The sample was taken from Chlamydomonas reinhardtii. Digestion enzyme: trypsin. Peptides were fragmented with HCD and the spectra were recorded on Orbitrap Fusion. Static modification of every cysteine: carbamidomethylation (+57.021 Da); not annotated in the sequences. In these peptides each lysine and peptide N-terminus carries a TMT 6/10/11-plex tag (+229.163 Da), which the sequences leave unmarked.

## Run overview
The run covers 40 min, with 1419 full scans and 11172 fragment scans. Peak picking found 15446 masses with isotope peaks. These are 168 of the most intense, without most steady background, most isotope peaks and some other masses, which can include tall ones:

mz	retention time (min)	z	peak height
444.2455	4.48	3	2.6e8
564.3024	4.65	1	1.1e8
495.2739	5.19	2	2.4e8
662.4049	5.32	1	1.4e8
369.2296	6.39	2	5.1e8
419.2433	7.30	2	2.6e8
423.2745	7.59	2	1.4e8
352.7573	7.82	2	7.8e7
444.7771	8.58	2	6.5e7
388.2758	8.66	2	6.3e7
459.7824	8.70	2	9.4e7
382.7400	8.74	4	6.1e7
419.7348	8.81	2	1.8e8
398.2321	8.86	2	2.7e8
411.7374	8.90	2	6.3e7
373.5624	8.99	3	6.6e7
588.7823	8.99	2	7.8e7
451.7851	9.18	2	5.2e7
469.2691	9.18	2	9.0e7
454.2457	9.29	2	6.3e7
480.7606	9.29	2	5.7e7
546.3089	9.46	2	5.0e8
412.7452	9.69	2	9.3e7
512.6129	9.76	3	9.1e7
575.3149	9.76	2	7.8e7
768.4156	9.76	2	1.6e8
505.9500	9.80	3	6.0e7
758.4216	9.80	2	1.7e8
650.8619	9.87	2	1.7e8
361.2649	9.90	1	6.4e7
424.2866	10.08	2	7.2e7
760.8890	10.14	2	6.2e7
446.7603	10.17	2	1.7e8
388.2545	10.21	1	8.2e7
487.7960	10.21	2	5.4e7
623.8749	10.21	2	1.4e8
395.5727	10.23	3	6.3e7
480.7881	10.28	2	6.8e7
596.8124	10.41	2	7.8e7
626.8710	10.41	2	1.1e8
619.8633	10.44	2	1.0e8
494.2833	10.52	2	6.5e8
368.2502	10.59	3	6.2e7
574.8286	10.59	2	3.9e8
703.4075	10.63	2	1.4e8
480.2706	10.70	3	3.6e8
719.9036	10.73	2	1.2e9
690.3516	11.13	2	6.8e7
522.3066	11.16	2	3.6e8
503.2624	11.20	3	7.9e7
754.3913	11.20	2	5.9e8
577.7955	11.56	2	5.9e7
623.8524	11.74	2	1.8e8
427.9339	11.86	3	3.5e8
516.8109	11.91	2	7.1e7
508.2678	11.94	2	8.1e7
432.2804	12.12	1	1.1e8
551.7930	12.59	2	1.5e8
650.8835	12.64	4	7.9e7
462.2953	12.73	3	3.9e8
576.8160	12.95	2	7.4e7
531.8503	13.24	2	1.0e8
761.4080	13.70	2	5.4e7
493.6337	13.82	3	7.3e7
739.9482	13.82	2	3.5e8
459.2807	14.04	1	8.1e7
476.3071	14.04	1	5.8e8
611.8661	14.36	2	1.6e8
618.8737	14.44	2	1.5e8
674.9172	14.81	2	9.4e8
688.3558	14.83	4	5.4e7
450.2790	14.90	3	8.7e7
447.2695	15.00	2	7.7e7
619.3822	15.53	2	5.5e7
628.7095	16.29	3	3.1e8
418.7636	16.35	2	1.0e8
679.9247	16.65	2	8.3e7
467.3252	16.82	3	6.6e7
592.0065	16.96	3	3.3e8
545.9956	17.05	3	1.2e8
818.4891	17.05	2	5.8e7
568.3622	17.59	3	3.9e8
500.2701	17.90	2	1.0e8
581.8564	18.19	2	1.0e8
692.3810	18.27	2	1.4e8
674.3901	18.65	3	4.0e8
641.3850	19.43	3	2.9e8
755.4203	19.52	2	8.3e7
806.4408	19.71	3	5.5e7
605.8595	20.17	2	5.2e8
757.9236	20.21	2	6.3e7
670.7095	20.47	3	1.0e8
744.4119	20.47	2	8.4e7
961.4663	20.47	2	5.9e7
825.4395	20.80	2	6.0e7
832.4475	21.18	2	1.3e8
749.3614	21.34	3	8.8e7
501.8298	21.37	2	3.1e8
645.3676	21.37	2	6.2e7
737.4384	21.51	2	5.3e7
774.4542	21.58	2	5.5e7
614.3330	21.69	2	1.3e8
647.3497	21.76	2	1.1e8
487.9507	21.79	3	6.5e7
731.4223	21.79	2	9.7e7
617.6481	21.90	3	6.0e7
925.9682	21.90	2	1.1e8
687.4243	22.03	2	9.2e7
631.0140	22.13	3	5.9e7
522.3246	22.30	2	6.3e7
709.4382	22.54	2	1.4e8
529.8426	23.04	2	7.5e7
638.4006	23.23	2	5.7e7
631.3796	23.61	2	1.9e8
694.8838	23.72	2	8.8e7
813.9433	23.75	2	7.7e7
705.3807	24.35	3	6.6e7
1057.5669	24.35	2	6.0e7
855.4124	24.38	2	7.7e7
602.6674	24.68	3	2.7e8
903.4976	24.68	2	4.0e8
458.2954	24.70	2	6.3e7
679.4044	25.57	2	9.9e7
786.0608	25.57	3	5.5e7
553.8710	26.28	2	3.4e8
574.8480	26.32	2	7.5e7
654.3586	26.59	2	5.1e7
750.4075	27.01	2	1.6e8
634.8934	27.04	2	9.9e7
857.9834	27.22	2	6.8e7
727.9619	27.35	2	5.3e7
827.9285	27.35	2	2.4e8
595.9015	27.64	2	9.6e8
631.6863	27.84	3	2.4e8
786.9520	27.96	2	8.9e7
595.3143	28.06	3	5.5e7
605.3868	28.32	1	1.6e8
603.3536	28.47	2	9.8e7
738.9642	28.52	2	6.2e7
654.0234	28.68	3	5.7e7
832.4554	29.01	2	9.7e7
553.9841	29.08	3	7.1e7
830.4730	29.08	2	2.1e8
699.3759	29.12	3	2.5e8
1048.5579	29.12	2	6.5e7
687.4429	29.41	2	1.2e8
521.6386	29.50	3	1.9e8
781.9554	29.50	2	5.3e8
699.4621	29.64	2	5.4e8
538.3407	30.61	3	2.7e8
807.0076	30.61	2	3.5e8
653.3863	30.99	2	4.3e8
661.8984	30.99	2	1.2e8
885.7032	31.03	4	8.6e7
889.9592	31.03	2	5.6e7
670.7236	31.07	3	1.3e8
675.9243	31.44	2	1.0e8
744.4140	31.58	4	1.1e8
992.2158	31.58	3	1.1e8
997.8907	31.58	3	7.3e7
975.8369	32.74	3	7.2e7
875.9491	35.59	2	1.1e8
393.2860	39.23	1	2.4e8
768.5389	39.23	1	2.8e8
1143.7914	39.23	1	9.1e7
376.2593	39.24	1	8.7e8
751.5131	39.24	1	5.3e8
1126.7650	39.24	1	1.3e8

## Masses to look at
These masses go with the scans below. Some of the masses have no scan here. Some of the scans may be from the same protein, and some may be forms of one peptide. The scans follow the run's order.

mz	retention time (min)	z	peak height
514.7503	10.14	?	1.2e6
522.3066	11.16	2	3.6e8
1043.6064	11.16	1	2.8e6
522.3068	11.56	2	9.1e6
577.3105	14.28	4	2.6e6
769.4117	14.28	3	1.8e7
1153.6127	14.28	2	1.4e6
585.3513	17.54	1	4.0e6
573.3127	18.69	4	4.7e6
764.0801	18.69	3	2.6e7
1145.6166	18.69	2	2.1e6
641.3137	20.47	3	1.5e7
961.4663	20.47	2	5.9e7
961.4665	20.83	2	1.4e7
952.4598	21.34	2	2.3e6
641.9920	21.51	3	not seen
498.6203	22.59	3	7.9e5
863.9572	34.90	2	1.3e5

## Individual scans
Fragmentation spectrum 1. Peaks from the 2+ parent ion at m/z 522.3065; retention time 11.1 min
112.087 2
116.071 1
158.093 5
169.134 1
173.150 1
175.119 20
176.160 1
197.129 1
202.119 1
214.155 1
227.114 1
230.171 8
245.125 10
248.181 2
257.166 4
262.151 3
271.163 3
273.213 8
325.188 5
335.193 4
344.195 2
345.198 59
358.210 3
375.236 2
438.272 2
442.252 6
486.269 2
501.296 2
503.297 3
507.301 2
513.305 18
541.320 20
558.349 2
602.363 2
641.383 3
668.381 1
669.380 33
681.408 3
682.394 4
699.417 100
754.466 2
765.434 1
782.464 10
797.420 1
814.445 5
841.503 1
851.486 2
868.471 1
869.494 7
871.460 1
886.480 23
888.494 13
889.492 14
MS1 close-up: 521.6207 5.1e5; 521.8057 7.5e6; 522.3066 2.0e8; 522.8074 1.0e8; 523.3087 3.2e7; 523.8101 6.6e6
Annotation: immonium R-NH3 at 112.09; y1-NH3 at 158.09; int(PV-CO) at 169.13; y1 at 175.12; int(PV) at 197.13; cleaved tag at 230.17; y2-NH3 at 245.13; y2 at 262.15; int(PVQ) at 325.19; b1 at 345.20; y3-NH3 at 358.21; y3 at 375.24; int(PVQI) at 438.27; b2 at 442.25; y4-NH3 at 486.27; y4 at 503.30; precursor-H2O 2+ at 513.31; b3 at 541.32; y5 at 602.36; a4 at 641.38; b4 at 669.38; y6-H2O at 681.41; y6-NH3 at 682.39; y6 at 699.42; a5 at 754.47; b5-NH3 at 765.43; b5 at 782.46; a6 at 841.50; b6-H2O at 851.49; b6 at 869.49
Best candidate: DPVQISR
ID confidence: 99%
From: Uncharacterized protein (CHLRE_02g077850v5, A0A2K3E0A7)

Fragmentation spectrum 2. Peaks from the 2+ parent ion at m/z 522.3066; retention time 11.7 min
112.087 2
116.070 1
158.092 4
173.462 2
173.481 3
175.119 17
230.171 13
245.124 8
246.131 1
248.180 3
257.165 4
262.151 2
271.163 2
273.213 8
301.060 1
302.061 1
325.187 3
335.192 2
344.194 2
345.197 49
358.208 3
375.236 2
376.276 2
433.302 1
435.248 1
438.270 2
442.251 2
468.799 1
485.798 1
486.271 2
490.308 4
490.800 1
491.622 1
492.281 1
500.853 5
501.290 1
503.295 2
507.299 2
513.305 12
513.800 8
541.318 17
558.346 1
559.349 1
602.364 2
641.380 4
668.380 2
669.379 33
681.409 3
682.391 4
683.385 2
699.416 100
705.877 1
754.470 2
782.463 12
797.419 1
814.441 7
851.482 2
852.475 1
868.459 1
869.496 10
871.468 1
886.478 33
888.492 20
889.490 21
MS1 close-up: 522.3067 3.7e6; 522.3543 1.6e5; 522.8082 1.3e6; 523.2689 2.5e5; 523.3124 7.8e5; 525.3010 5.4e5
Same precursor as scan 1. Recurring here: scan 1's b5, b6, y1, y2, y3, y4, y5 and y6.
Annotation: immonium R-NH3 at 112.09; y1-NH3 at 158.09; y1 at 175.12; cleaved tag at 230.17; y2-NH3 at 245.12; y2 at 262.15; int(PVQ) at 325.19; b1 at 345.20; y3-NH3 at 358.21; y3 at 375.24; int(PVQI) at 438.27; b2 at 442.25; y4-NH3 at 486.27; y4 at 503.30; precursor-H2O 2+ at 513.31; b3 at 541.32; y5 at 602.36; a4 at 641.38; b4 at 669.38; y6-H2O at 681.41; y6-NH3 at 682.39; y6 at 699.42; a5 at 754.47; b5 at 782.46; b6-H2O at 851.48; b6-NH3 at 852.48; b6 at 869.50
Best candidate: DPVQISR
ID confidence: 99%
From: Uncharacterized protein (CHLRE_02g077850v5, A0A2K3E0A7)

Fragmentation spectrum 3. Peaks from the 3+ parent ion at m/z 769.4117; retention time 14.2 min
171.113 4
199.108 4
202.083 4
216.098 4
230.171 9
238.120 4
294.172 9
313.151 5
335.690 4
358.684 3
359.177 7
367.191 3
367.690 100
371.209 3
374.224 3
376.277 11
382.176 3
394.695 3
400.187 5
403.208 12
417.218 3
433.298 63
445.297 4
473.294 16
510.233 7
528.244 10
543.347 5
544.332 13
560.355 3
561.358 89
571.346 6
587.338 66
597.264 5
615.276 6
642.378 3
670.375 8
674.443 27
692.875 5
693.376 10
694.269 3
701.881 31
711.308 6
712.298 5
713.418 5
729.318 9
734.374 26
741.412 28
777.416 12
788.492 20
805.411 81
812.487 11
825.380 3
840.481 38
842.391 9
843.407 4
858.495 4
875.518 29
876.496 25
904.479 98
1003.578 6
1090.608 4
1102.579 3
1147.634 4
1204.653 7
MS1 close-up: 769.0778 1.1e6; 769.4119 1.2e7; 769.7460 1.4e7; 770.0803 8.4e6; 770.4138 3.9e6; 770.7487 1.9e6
Annotation: int(AV) at 171.11; int(PT) at 199.11; int(SN) at 202.08; int(SQ) at 216.10; cleaved tag at 230.17; int(PTGG) at 313.15; b2 at 374.22; y1 at 376.28; int(PTGGS) at 400.19; y2 at 433.30; a3 at 445.30; b3 at 473.29; int(PTGGSQ) at 528.24; y3-H2O at 543.35; y3-NH3 at 544.33; y3 at 561.36; b4 at 587.34; b5-CH4SO at 670.38; y4 at 674.44; y12-H2O 2+ at 692.88; y12 2+ at 701.88; b5 at 734.37; b6-CH4SO at 741.41; a6 at 777.42; y5 at 788.49; b6 at 805.41; b7-CH4SO at 840.48; y6-NH3 at 858.50; y6 at 875.52; b7 at 904.48; y7 at 1003.58; y8 at 1090.61; b9 at 1102.58; y9 at 1147.63; y10 at 1204.65
Best candidate: SGVNM(ox)AVPTGGSQSNIQGK
ID confidence: 99%
From: Uncharacterized protein (CHLRE_02g077850v5, A0A2K3E0A7)

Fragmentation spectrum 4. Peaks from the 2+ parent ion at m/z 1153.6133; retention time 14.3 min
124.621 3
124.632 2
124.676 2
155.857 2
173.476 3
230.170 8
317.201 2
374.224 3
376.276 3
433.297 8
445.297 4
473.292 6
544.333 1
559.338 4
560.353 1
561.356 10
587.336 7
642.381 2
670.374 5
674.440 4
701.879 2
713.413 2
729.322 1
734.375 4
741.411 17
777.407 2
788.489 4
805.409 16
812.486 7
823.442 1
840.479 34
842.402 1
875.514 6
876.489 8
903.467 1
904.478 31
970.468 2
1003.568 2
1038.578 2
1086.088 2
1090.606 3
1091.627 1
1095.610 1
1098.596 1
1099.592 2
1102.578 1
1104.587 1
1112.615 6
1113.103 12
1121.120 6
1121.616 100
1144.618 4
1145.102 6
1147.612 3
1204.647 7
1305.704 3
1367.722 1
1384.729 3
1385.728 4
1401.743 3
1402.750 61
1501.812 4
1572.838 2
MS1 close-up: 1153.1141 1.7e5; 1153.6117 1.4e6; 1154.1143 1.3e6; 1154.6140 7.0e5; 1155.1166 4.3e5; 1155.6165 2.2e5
The same neutral mass as scan 3, at another charge and at about the same time. Shared peaks include that scan's y3, y4, y5, y6, y7, y8, y10 and y12 2+.
Annotation: cleaved tag at 230.17; b1 at 317.20; b2 at 374.22; y1 at 376.28; y2 at 433.30; a3 at 445.30; b3 at 473.29; y3-NH3 at 544.33; a4 at 559.34; y3 at 561.36; b4 at 587.34; b5-CH4SO at 670.37; y4 at 674.44; y12 2+ at 701.88; b5 at 734.38; b6-CH4SO at 741.41; y5 at 788.49; b6 at 805.41; b7-CH4SO at 840.48; y6 at 875.51; b7 at 904.48; y7 at 1003.57; b9-CH4SO at 1038.58; y8 at 1090.61; b9 at 1102.58; precursor-CH4SO 2+ at 1121.62; precursor-H2O 2+ at 1144.62; precursor-NH3 2+ at 1145.10; y10 at 1204.65; y11 at 1305.70; b13-CH4SO at 1367.72; y12-H2O at 1384.73; y12-NH3 at 1385.73; y12 at 1402.75; y13 at 1501.81
Best candidate: SGVNM(ox)AVPTGGSQSNIQGK
ID confidence: 99%
From: Uncharacterized protein (CHLRE_02g077850v5, A0A2K3E0A7)

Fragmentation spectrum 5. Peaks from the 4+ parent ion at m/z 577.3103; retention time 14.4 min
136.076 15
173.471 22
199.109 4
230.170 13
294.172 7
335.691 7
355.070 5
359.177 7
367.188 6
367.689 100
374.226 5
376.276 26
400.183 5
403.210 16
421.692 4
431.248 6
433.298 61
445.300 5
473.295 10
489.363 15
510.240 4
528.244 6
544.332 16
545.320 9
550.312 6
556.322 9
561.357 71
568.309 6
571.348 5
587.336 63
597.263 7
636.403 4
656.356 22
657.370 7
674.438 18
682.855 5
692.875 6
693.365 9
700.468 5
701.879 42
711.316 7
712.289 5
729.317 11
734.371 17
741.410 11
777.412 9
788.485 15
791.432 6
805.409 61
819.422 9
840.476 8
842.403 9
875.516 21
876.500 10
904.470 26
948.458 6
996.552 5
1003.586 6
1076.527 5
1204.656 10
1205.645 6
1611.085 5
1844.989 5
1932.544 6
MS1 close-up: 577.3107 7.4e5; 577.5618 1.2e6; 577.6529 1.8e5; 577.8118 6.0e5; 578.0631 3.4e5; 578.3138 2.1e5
Same neutral mass as scan 4, at another charge and at about the same time. Shared peaks include scan 4's y1, y2, y3, y4, y5, y6, y10 and y12 2+.
Annotation: int(PT) at 199.11; cleaved tag at 230.17; b2 at 374.23; y1 at 376.28; int(PTGGS) at 400.18; y2 at 433.30; a3 at 445.30; b3 at 473.30; int(PTGGSQ) at 528.24; y3-NH3 at 544.33; y3 at 561.36; b4 at 587.34; y4 at 674.44; y12-H2O 2+ at 692.88; y12-NH3 2+ at 693.37; y12 2+ at 701.88; b5 at 734.37; b6-CH4SO at 741.41; a6 at 777.41; y5 at 788.49; b6 at 805.41; b7-CH4SO at 840.48; y6 at 875.52; b7 at 904.47; y10 at 1204.66
Best candidate: SGVNM(ox)AVPTGGSQSNIQGK
ID confidence: 99%
From: Uncharacterized protein (CHLRE_02g077850v5, A0A2K3E0A7)

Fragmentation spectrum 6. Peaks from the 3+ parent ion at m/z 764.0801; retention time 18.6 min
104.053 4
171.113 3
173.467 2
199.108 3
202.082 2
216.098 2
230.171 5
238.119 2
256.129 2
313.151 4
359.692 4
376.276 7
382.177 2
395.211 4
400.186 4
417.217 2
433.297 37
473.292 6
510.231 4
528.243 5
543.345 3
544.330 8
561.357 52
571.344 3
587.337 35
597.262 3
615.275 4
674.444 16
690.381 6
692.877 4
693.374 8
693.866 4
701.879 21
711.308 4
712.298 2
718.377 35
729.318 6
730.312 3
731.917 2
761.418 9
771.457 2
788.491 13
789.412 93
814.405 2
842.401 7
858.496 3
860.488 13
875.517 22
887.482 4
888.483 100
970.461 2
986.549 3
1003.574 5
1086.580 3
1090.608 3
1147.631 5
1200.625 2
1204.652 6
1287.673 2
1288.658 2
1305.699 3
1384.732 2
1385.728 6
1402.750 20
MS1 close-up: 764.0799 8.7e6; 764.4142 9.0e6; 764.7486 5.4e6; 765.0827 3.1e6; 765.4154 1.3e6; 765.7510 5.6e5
Relative to scan 4, the neutral mass is about 15.99 Da lighter. The peaks in common include scan 4's y5, y6, y7, y8, y10, y11, y12 and y12 2+. Moved by the same mass: that scan's b5 to 718.38, b6 to 789.41, b7 to 888.48, b9 to 1086.58.
Annotation: immonium M at 104.05; int(AV) at 171.11; int(PT) at 199.11; int(SN) at 202.08; int(SQ) at 216.10; cleaved tag at 230.17; int(PTG-H2O) at 238.12; int(PTG) at 256.13; int(PTGG) at 313.15; y1 at 376.28; int(PTGGS) at 400.19; y2 at 433.30; b3 at 473.29; int(PTGGSQ) at 528.24; y3-H2O at 543.35; y3-NH3 at 544.33; y3 at 561.36; b4 at 587.34; y4 at 674.44; a5 at 690.38; y12-H2O 2+ at 692.88; y12 2+ at 701.88; b5 at 718.38; a6 at 761.42; y5-NH3 at 771.46; y5 at 788.49; b6 at 789.41; y6-NH3 at 858.50; a7 at 860.49; y6 at 875.52; b7 at 888.48; y7-NH3 at 986.55; y7 at 1003.57; b9 at 1086.58; y8 at 1090.61; y9 at 1147.63; b11 at 1200.63; y10 at 1204.65; y11 at 1305.70; y12-H2O at 1384.73; y12-NH3 at 1385.73; y12 at 1402.75
Best candidate: SGVNMAVPTGGSQSNIQGK
ID confidence: 99%
From: Uncharacterized protein (CHLRE_02g077850v5, A0A2K3E0A7)

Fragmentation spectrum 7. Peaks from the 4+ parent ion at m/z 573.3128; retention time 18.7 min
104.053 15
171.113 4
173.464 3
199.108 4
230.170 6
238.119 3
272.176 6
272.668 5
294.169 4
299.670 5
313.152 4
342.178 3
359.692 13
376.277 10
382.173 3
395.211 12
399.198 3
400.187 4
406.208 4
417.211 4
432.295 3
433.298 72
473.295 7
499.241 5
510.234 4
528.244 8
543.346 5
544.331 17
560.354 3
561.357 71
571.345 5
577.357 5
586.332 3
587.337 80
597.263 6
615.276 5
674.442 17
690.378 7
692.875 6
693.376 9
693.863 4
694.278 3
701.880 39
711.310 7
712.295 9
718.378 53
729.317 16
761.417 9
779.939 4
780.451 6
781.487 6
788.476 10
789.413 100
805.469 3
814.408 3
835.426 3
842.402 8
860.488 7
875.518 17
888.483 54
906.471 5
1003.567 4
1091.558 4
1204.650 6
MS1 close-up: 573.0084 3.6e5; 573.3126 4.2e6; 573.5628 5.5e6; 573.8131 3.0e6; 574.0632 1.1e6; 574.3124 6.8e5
The same neutral mass as scan 6, at another charge and at about the same time. Shared peaks include scan 6's y1, y2, y3, y4, y6, y7, y10 and y12 2+.
Annotation: immonium M at 104.05; int(AV) at 171.11; int(PT) at 199.11; cleaved tag at 230.17; y3-NH3 2+ at 272.67; int(PTGG) at 313.15; y1 at 376.28; y2 at 433.30; b3 at 473.30; int(PTGGSQ) at 528.24; y3-H2O at 543.35; y3-NH3 at 544.33; y3 at 561.36; b4 at 587.34; y4 at 674.44; a5 at 690.38; y12-H2O 2+ at 692.88; y12-H2O 2+ isotope at 693.38; y12 2+ at 701.88; b5 at 718.38; a6 at 761.42; b6 at 789.41; a7 at 860.49; y6 at 875.52; b7 at 888.48; y7 at 1003.57; y10 at 1204.65
Best candidate: SGVNMAVPTGGSQSNIQGK
ID confidence: 99%
From: Uncharacterized protein (CHLRE_02g077850v5, A0A2K3E0A7)

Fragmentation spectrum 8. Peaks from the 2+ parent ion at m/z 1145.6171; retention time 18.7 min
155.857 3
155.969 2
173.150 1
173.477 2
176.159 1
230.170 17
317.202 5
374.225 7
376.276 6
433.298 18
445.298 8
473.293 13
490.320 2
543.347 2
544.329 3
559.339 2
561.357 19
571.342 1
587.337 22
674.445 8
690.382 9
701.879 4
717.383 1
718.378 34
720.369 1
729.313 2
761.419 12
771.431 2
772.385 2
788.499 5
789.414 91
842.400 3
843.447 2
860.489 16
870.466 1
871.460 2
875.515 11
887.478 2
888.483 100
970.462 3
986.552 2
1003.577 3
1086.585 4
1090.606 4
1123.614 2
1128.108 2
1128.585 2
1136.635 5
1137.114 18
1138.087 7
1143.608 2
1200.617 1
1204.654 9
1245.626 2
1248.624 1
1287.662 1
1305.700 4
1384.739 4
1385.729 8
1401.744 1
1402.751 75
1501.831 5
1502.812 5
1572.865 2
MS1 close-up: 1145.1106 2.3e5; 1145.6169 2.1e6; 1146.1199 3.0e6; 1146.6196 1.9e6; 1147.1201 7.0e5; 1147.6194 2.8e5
The same neutral mass as scan 6, at another charge and at about the same time. Recurring here: that scan's y4, y6, y7, y8, y10, y11, y12 and y12 2+.
Annotation: cleaved tag at 230.17; b1 at 317.20; b2 at 374.23; y1 at 376.28; y2 at 433.30; a3 at 445.30; b3 at 473.29; y3-H2O at 543.35; y3-NH3 at 544.33; a4 at 559.34; y3 at 561.36; b4 at 587.34; y4 at 674.45; a5 at 690.38; y12 2+ at 701.88; b5 at 718.38; a6 at 761.42; b6-NH3 at 772.39; b6 at 789.41; y15-H2O 2+ at 843.45; a7 at 860.49; b7-H2O at 870.47; b7-NH3 at 871.46; y6 at 875.52; b7 at 888.48; y7-NH3 at 986.55; y7 at 1003.58; b9 at 1086.59; y8 at 1090.61; precursor-NH3 2+ at 1137.11; b10 at 1143.61; b11 at 1200.62; y10 at 1204.65; b12 at 1287.66; y11 at 1305.70; y12-H2O at 1384.74; y12-NH3 at 1385.73; y12 at 1402.75; y13 at 1501.83; y14 at 1572.87
Best candidate: SGVNMAVPTGGSQSNIQGK
ID confidence: 99%
From: Uncharacterized protein (CHLRE_02g077850v5, A0A2K3E0A7)

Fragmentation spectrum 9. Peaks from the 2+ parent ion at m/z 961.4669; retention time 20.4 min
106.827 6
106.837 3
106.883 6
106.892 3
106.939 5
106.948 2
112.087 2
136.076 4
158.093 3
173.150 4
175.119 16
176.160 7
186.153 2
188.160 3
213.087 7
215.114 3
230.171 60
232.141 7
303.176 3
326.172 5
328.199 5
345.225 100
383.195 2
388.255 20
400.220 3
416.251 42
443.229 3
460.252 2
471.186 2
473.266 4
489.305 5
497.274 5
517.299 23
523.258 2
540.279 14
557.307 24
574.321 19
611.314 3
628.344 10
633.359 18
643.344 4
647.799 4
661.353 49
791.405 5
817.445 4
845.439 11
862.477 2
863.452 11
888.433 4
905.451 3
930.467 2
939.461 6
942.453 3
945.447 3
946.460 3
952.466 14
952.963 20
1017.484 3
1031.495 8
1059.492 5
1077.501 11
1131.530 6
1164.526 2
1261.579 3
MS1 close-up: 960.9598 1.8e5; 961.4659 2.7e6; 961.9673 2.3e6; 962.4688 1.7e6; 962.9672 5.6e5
Annotation: immonium R-NH3 at 112.09; immonium Y at 136.08; y1-NH3 at 158.09; y1 at 175.12; int(PD) at 213.09; y2-NH3 at 215.11; cleaved tag at 230.17; y2 at 232.14; int(PDL) at 326.17; y3-NH3 at 328.20; y3 at 345.23; int(PDLG) at 383.20; a1 at 388.26; b1 at 416.25; y4-NH3 at 443.23; y4 at 460.25; int(PSN(deam)GN) at 471.19; a2 at 489.31; b2 at 517.30; y5-NH3 at 540.28; y5 at 557.31; b3 at 574.32; y6-NH3 at 611.31; y6 at 628.34; a4 at 633.36; b4-H2O at 643.34; b4 at 661.35; y7 at 791.41; a6 at 817.45; b6 at 845.44; y8 at 905.45; b7-H2O at 942.45; y9-NH3 at 945.45; precursor-H2O 2+ at 952.47; precursor-NH3 2+ at 952.96; b8 at 1017.48; y10-H2O at 1059.49; y10 at 1077.50; b9 at 1131.53; y11 at 1164.53; y12 at 1261.58
Best candidate: WTGSPSN(deam)GNYAPDLGR
ID confidence: 95%
From: Uncharacterized protein (CHLRE_02g077850v5, A0A2K3E0A7)

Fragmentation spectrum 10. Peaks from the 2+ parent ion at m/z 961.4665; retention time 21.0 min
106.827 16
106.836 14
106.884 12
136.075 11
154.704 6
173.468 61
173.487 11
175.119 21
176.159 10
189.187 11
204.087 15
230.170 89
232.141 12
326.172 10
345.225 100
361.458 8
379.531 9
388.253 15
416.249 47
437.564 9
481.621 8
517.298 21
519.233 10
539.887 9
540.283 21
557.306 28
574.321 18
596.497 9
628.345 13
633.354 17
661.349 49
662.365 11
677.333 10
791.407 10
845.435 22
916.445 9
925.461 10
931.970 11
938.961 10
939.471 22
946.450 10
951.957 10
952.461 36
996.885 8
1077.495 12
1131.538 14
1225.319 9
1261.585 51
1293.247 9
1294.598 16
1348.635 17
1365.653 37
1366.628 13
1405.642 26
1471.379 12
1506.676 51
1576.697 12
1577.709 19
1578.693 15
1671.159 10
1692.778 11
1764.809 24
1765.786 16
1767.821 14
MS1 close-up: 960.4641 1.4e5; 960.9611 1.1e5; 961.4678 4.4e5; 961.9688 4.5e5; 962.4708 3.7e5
The same precursor as scan 9. A modification may sit on another residue here, which would move the fragments between the two sites. The peaks in common include that scan's y1, y2, y3, y5, y6, y7, y10 and y12.
Annotation: immonium Y at 136.08; y1 at 175.12; cleaved tag at 230.17; y2 at 232.14; int(PDL) at 326.17; y3 at 345.23; a1 at 388.25; b1 at 416.25; b2 at 517.30; y5-NH3 at 540.28; y5 at 557.31; b3 at 574.32; y6 at 628.35; a4 at 633.35; b4 at 661.35; y7 at 791.41; b6 at 845.44; precursor-H2O 2+ at 952.46; y10 at 1077.50; b9 at 1131.54; y12 at 1261.59; b10 at 1294.60; y13 at 1348.64; b11 at 1365.65; y14 at 1405.64; y15 at 1506.68; b13 at 1577.71
Best candidate: WTGSPSNGN(deam)YAPDLGR
ID confidence: 70%
Alternative assignments: WTGSPSN(deam)GNYAPDLGR [20%]
From: Uncharacterized protein (CHLRE_02g077850v5, A0A2K3E0A7)

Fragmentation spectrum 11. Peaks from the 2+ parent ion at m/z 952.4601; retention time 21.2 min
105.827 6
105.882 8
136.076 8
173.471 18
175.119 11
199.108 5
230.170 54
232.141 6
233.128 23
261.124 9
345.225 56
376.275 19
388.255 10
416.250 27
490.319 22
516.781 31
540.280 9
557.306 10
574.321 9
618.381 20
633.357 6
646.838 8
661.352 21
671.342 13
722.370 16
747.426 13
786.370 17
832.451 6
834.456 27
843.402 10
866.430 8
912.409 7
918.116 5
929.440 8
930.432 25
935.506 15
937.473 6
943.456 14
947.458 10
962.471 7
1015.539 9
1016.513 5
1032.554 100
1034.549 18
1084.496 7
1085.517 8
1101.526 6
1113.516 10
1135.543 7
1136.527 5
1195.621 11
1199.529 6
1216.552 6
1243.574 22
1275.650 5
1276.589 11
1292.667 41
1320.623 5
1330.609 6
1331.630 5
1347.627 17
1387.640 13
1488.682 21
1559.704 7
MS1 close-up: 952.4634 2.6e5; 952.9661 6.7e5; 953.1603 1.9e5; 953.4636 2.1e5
Compared with scan 9, this peptide measures about 18.01 Da lighter. Shared peaks include that scan's b1, b3, b4, y1, y2, y3 and y5. Shifted by that mass: scan 9's b9 to 1113.52, y12 to 1243.57.
Annotation: immonium Y at 136.08; y1 at 175.12; cleaved tag at 230.17; y2 at 232.14; y3 at 345.23; a1 at 388.26; b1 at 416.25; y5-NH3 at 540.28; y5 at 557.31; b3 at 574.32; a4 at 633.36; b4 at 661.35; precursor-H2O 2+ at 943.46; y9 at 962.47; b9 at 1113.52; y12 at 1243.57; b10 at 1276.59; y13 at 1330.61; b11 at 1347.63; y14 at 1387.64; y15 at 1488.68; b13 at 1559.70
Best candidate: WTGSPSN(-nh3)GNYAPDLGR
ID confidence: 55%
Alternative assignments: WTGSPSNGN(-nh3)YAPDLGR [15%]; other [30%]
From: Uncharacterized protein (CHLRE_02g077850v5, A0A2K3E0A7), if the peptide is right

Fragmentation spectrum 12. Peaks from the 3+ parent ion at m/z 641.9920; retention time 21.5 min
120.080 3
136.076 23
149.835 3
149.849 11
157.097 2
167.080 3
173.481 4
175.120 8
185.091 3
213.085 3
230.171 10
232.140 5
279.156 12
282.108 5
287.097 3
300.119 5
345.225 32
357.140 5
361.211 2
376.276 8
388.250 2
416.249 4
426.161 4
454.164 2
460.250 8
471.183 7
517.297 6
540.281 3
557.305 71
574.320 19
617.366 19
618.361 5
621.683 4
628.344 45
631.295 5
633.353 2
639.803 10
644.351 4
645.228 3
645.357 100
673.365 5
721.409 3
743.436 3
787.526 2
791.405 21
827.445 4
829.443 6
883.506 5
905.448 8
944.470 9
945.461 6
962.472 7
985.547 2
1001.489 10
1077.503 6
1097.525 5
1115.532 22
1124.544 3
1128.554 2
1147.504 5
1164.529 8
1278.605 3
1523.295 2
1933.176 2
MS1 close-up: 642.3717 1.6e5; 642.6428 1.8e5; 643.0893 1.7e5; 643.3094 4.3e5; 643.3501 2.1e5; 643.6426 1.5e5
Annotation: immonium Y at 136.08; int(SP-CO) at 157.10; int(SP-H2O) at 167.08; y1 at 175.12; int(SP) at 185.09; int(PD) at 213.09; cleaved tag at 230.17; y2 at 232.14; y5 2+ at 279.16; int(PSN(deam)-H2O) at 282.11; int(N(deam)GN) at 287.10; int(PSN(deam)) at 300.12; y3 at 345.23; int(PSN(deam)G) at 357.14; b1 at 416.25; y4 at 460.25; int(PSN(deam)GN) at 471.18; b2 at 517.30; y5-NH3 at 540.28; y5 at 557.31; b3 at 574.32; y6 at 628.34; y12 2+ at 631.30; y7 at 791.41; y8 at 905.45; y9 at 962.47; y10 at 1077.50; y11-NH3 at 1147.50; y11 at 1164.53
Best candidate: WTGSPSN(deam)GNYAPDLGR picked at isotope +2
ID confidence: 90%
From: Uncharacterized protein (CHLRE_02g077850v5, A0A2K3E0A7)

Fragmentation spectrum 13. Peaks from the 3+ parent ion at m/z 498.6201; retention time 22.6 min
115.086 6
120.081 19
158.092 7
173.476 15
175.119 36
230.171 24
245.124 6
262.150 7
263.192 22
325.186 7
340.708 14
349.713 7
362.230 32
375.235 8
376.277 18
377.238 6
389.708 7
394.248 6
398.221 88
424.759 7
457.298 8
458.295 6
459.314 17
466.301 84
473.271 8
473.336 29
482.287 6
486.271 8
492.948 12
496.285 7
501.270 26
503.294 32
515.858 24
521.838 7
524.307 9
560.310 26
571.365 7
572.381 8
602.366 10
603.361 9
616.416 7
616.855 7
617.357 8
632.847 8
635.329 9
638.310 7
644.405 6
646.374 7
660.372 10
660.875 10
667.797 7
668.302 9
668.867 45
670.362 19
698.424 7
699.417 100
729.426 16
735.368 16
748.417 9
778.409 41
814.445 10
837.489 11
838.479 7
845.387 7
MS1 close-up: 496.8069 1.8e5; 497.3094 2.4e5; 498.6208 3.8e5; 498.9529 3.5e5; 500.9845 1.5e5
Relative to scan 2, the neutral mass is about 450.24 Da heavier. The peaks in common include that scan's y1, y2, y3, y4, y5 and y6.
Annotation: immonium F at 120.08; y1-NH3 at 158.09; y1 at 175.12; cleaved tag at 230.17; y2-NH3 at 245.12; y2 at 262.15; int(PVQ) at 325.19; b3 2+ at 340.71; y3 at 375.24; b1 at 377.24; b4-NH3 2+ at 389.71; b4 2+ at 398.22; y4-NH3 at 486.27; precursor-NH3 3+ at 492.95; b6 2+ at 496.29; y4 at 503.29; b2 at 524.31; b7 2+ at 560.31; y5 at 602.37; b8 2+ at 616.86; b8 2+ isotope at 617.36; b9 2+ at 660.37; b9 2+ isotope at 660.88; y6 at 699.42; b4-NH3 at 778.41; y7 at 814.45
Best candidate: FFRDPVQISR
ID confidence: 99%
From: Uncharacterized protein (CHLRE_02g077850v5, A0A2K3E0A7)

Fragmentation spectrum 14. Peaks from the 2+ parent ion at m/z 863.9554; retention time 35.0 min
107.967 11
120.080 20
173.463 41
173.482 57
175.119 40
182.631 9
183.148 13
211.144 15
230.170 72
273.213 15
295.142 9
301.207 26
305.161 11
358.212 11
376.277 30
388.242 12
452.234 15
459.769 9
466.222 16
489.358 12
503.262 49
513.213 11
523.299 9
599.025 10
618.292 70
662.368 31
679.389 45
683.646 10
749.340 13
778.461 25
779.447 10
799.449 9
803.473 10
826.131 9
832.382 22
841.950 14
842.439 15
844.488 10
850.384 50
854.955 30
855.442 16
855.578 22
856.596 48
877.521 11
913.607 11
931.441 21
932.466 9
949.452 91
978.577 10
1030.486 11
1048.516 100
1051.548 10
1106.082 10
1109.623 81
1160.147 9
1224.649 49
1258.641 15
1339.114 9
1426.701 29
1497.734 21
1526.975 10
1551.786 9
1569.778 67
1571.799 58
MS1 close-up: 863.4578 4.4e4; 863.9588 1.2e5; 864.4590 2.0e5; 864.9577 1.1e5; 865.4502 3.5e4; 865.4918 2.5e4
Annotation: immonium F at 120.08; y1 at 175.12; int(PL-CO) at 183.15; int(PL) at 211.14; cleaved tag at 230.17; a1 at 273.21; int(FF) at 295.14; b1 at 301.21; y2-NH3 at 305.16; int(PLF) at 358.21; b2 at 388.24; y3-NH3 at 452.23; b3 at 503.26; b4 at 618.29; y5-NH3 at 662.37; y5 at 679.39; b5 at 749.34; y6 at 778.46; b6-H2O at 832.38; b6 at 850.38; precursor-H2O 2+ at 854.96; precursor-NH3 2+ at 855.44; y7 at 877.52; b7-H2O at 931.44; b7 at 949.45; y8 at 978.58; b8 at 1048.52; y9 at 1109.62; y10 at 1224.65; b10 at 1258.64; y12 at 1426.70
Best candidate: ASDDMTVVPLFFR
ID confidence: 99%
From: Uncharacterized protein (CHLRE_02g077850v5, A0A2K3E0A7)

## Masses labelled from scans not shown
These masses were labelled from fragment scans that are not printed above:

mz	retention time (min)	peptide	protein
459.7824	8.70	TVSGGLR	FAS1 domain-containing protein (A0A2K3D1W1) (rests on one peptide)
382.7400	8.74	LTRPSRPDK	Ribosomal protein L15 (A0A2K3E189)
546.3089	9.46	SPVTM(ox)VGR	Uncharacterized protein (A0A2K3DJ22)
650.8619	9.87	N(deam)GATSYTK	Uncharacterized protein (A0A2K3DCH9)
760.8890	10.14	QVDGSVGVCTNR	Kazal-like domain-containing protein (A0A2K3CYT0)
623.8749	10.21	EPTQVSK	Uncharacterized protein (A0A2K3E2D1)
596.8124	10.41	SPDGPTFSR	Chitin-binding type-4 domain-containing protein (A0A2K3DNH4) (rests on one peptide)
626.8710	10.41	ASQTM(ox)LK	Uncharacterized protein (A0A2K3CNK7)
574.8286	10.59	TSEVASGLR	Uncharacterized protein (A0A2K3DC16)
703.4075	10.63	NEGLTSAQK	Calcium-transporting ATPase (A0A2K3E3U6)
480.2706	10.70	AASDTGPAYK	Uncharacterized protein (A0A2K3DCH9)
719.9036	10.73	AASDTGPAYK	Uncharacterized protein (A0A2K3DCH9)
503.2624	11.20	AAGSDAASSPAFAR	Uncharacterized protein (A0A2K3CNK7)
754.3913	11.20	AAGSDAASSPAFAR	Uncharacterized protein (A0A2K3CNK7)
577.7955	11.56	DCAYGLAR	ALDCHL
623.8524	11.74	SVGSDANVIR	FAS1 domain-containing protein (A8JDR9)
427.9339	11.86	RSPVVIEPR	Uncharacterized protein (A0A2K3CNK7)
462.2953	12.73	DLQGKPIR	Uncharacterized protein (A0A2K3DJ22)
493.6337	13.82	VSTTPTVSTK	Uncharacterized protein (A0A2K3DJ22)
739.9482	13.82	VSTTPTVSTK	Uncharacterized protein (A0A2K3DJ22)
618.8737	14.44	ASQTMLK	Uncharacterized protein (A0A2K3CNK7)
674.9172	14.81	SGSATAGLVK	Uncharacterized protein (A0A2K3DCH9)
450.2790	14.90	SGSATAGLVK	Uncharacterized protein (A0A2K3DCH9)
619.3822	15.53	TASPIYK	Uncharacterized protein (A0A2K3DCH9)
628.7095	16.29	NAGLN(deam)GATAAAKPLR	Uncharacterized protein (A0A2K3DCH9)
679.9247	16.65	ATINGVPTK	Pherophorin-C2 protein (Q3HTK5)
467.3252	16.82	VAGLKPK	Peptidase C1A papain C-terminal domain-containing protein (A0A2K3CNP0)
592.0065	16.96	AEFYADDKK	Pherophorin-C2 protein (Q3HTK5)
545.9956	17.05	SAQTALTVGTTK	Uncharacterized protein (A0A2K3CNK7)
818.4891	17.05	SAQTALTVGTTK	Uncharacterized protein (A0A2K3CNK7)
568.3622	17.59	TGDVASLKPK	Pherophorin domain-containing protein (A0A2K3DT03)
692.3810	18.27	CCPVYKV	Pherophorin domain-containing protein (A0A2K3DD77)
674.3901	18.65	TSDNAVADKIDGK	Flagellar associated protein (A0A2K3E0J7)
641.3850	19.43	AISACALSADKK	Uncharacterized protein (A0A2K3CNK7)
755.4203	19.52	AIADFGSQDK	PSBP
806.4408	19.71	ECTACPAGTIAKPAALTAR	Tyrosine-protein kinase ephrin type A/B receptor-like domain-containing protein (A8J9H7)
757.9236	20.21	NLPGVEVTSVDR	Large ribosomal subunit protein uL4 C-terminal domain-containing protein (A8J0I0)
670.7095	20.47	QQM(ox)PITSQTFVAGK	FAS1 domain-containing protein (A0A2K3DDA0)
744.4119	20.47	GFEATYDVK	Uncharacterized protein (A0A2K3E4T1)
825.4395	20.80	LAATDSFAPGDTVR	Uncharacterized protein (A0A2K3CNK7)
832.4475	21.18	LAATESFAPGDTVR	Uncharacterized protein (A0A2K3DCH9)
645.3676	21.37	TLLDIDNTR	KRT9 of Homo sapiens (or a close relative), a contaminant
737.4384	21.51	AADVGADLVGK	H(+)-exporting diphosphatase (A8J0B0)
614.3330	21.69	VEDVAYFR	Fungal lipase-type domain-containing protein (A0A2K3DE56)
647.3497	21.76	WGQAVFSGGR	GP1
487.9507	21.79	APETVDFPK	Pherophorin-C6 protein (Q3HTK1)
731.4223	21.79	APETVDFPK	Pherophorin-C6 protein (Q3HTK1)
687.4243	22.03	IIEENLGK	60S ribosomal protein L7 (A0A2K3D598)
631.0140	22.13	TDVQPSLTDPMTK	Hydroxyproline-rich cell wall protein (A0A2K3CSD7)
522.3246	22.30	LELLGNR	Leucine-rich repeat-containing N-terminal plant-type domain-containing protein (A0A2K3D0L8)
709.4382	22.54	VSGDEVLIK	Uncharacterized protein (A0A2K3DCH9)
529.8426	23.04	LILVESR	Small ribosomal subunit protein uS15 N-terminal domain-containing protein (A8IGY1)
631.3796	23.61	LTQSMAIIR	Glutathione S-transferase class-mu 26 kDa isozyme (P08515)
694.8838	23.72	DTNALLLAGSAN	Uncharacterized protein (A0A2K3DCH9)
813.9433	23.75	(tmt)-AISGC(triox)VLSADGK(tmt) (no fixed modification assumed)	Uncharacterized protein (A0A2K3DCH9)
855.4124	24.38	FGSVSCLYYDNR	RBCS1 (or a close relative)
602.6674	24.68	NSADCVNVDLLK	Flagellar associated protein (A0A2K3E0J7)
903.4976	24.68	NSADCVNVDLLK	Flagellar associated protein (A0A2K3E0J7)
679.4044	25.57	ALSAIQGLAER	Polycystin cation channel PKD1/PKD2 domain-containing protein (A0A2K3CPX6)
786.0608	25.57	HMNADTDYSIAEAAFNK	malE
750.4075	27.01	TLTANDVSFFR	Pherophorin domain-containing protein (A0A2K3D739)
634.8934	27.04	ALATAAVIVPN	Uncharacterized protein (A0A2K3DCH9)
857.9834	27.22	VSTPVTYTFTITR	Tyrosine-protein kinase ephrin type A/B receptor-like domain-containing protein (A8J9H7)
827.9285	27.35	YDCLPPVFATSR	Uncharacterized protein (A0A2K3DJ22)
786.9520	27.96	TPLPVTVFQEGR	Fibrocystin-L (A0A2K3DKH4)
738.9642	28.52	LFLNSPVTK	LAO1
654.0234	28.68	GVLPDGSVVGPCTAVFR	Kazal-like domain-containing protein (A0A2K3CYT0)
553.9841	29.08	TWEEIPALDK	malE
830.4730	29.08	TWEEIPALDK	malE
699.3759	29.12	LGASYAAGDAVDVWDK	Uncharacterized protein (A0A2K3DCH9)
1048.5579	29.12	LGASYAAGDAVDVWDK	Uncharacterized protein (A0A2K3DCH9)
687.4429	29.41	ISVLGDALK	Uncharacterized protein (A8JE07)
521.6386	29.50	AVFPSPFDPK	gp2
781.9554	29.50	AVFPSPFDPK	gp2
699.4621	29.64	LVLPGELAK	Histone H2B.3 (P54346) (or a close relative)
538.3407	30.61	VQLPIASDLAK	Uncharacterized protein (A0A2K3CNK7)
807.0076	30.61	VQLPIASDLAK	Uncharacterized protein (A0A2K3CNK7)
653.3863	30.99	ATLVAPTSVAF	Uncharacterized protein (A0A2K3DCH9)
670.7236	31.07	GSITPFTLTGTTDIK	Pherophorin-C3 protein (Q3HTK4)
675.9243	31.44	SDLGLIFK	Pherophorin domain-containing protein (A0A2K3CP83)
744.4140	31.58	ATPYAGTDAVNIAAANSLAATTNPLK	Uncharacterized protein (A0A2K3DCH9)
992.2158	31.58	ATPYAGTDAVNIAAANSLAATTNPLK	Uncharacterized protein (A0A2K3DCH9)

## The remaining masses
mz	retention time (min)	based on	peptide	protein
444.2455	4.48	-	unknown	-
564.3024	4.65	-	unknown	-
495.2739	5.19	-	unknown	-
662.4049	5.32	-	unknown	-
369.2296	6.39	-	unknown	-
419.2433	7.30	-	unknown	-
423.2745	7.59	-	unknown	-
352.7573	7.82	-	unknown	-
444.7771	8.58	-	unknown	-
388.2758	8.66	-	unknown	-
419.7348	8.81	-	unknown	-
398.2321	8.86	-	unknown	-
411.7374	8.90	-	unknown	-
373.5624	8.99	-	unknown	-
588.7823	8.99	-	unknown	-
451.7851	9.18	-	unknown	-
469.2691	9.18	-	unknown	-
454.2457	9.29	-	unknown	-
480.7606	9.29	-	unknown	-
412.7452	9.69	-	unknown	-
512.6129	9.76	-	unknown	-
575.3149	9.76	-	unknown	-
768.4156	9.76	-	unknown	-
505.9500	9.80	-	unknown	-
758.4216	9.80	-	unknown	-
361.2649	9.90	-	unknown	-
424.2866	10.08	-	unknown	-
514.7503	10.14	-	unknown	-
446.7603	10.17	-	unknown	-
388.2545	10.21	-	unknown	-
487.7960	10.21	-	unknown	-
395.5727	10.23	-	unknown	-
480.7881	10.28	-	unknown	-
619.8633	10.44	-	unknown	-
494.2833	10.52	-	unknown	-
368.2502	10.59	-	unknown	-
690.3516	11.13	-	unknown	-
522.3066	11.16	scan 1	DPVQISR	Uncharacterized protein (A0A2K3E0A7)
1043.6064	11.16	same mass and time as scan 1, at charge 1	DPVQISR	Uncharacterized protein (A0A2K3E0A7)
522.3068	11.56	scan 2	DPVQISR	Uncharacterized protein (A0A2K3E0A7)
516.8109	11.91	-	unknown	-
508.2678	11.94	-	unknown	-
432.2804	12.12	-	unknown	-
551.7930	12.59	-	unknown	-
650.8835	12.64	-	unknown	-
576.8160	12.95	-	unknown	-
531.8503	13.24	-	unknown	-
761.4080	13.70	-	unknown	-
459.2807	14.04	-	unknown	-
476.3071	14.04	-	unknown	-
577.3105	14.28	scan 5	SGVNM(ox)AVPTGGSQSNIQGK	Uncharacterized protein (A0A2K3E0A7)
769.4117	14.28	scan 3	SGVNM(ox)AVPTGGSQSNIQGK	Uncharacterized protein (A0A2K3E0A7)
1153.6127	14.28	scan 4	SGVNM(ox)AVPTGGSQSNIQGK	Uncharacterized protein (A0A2K3E0A7)
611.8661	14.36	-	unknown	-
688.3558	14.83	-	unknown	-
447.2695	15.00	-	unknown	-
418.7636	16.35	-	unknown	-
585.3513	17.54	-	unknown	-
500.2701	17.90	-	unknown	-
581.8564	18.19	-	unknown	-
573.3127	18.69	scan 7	SGVNMAVPTGGSQSNIQGK	Uncharacterized protein (A0A2K3E0A7)
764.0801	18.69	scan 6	SGVNMAVPTGGSQSNIQGK	Uncharacterized protein (A0A2K3E0A7)
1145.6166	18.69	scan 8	SGVNMAVPTGGSQSNIQGK	Uncharacterized protein (A0A2K3E0A7)
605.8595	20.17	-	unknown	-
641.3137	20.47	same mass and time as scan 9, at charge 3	WTGSPSN(deam)GNYAPDLGR	Uncharacterized protein (A0A2K3E0A7)
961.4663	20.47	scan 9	WTGSPSN(deam)GNYAPDLGR	Uncharacterized protein (A0A2K3E0A7)
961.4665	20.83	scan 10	WTGSPSNGN(deam)YAPDLGR (site uncertain)	Uncharacterized protein (A0A2K3E0A7)
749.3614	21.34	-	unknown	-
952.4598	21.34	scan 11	WTGSPSN(-nh3)GNYAPDLGR (uncertain)	Uncharacterized protein (A0A2K3E0A7), if the peptide is right
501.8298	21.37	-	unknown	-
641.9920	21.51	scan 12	WTGSPSN(deam)GNYAPDLGR picked at isotope +2	Uncharacterized protein (A0A2K3E0A7)
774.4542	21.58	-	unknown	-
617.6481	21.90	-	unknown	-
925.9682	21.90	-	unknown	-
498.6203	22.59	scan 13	FFRDPVQISR	Uncharacterized protein (A0A2K3E0A7)
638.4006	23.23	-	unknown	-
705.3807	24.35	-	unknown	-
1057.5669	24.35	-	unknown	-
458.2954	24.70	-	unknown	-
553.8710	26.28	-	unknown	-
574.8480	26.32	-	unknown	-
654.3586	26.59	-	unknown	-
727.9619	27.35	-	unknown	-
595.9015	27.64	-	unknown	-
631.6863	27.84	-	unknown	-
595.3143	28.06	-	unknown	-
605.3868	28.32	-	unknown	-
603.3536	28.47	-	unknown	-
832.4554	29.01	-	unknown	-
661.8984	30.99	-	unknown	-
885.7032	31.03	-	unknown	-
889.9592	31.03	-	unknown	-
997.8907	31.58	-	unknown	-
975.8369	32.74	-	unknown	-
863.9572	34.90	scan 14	ASDDMTVVPLFFR	Uncharacterized protein (A0A2K3E0A7)
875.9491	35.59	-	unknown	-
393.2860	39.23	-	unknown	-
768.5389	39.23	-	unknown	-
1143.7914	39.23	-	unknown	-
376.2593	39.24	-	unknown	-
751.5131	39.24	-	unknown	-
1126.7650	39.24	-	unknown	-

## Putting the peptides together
- Scans 1, 2, 3, 4, 5, 6, 7, 8, 9, 10, 12, 13 and 14: 5 peptides of Uncharacterized protein (CHLRE_02g077850v5, A0A2K3E0A7). These scans cover residues 634-653, 672-687 and 712-730 of its 783 residues. Scan 11 may belong here too.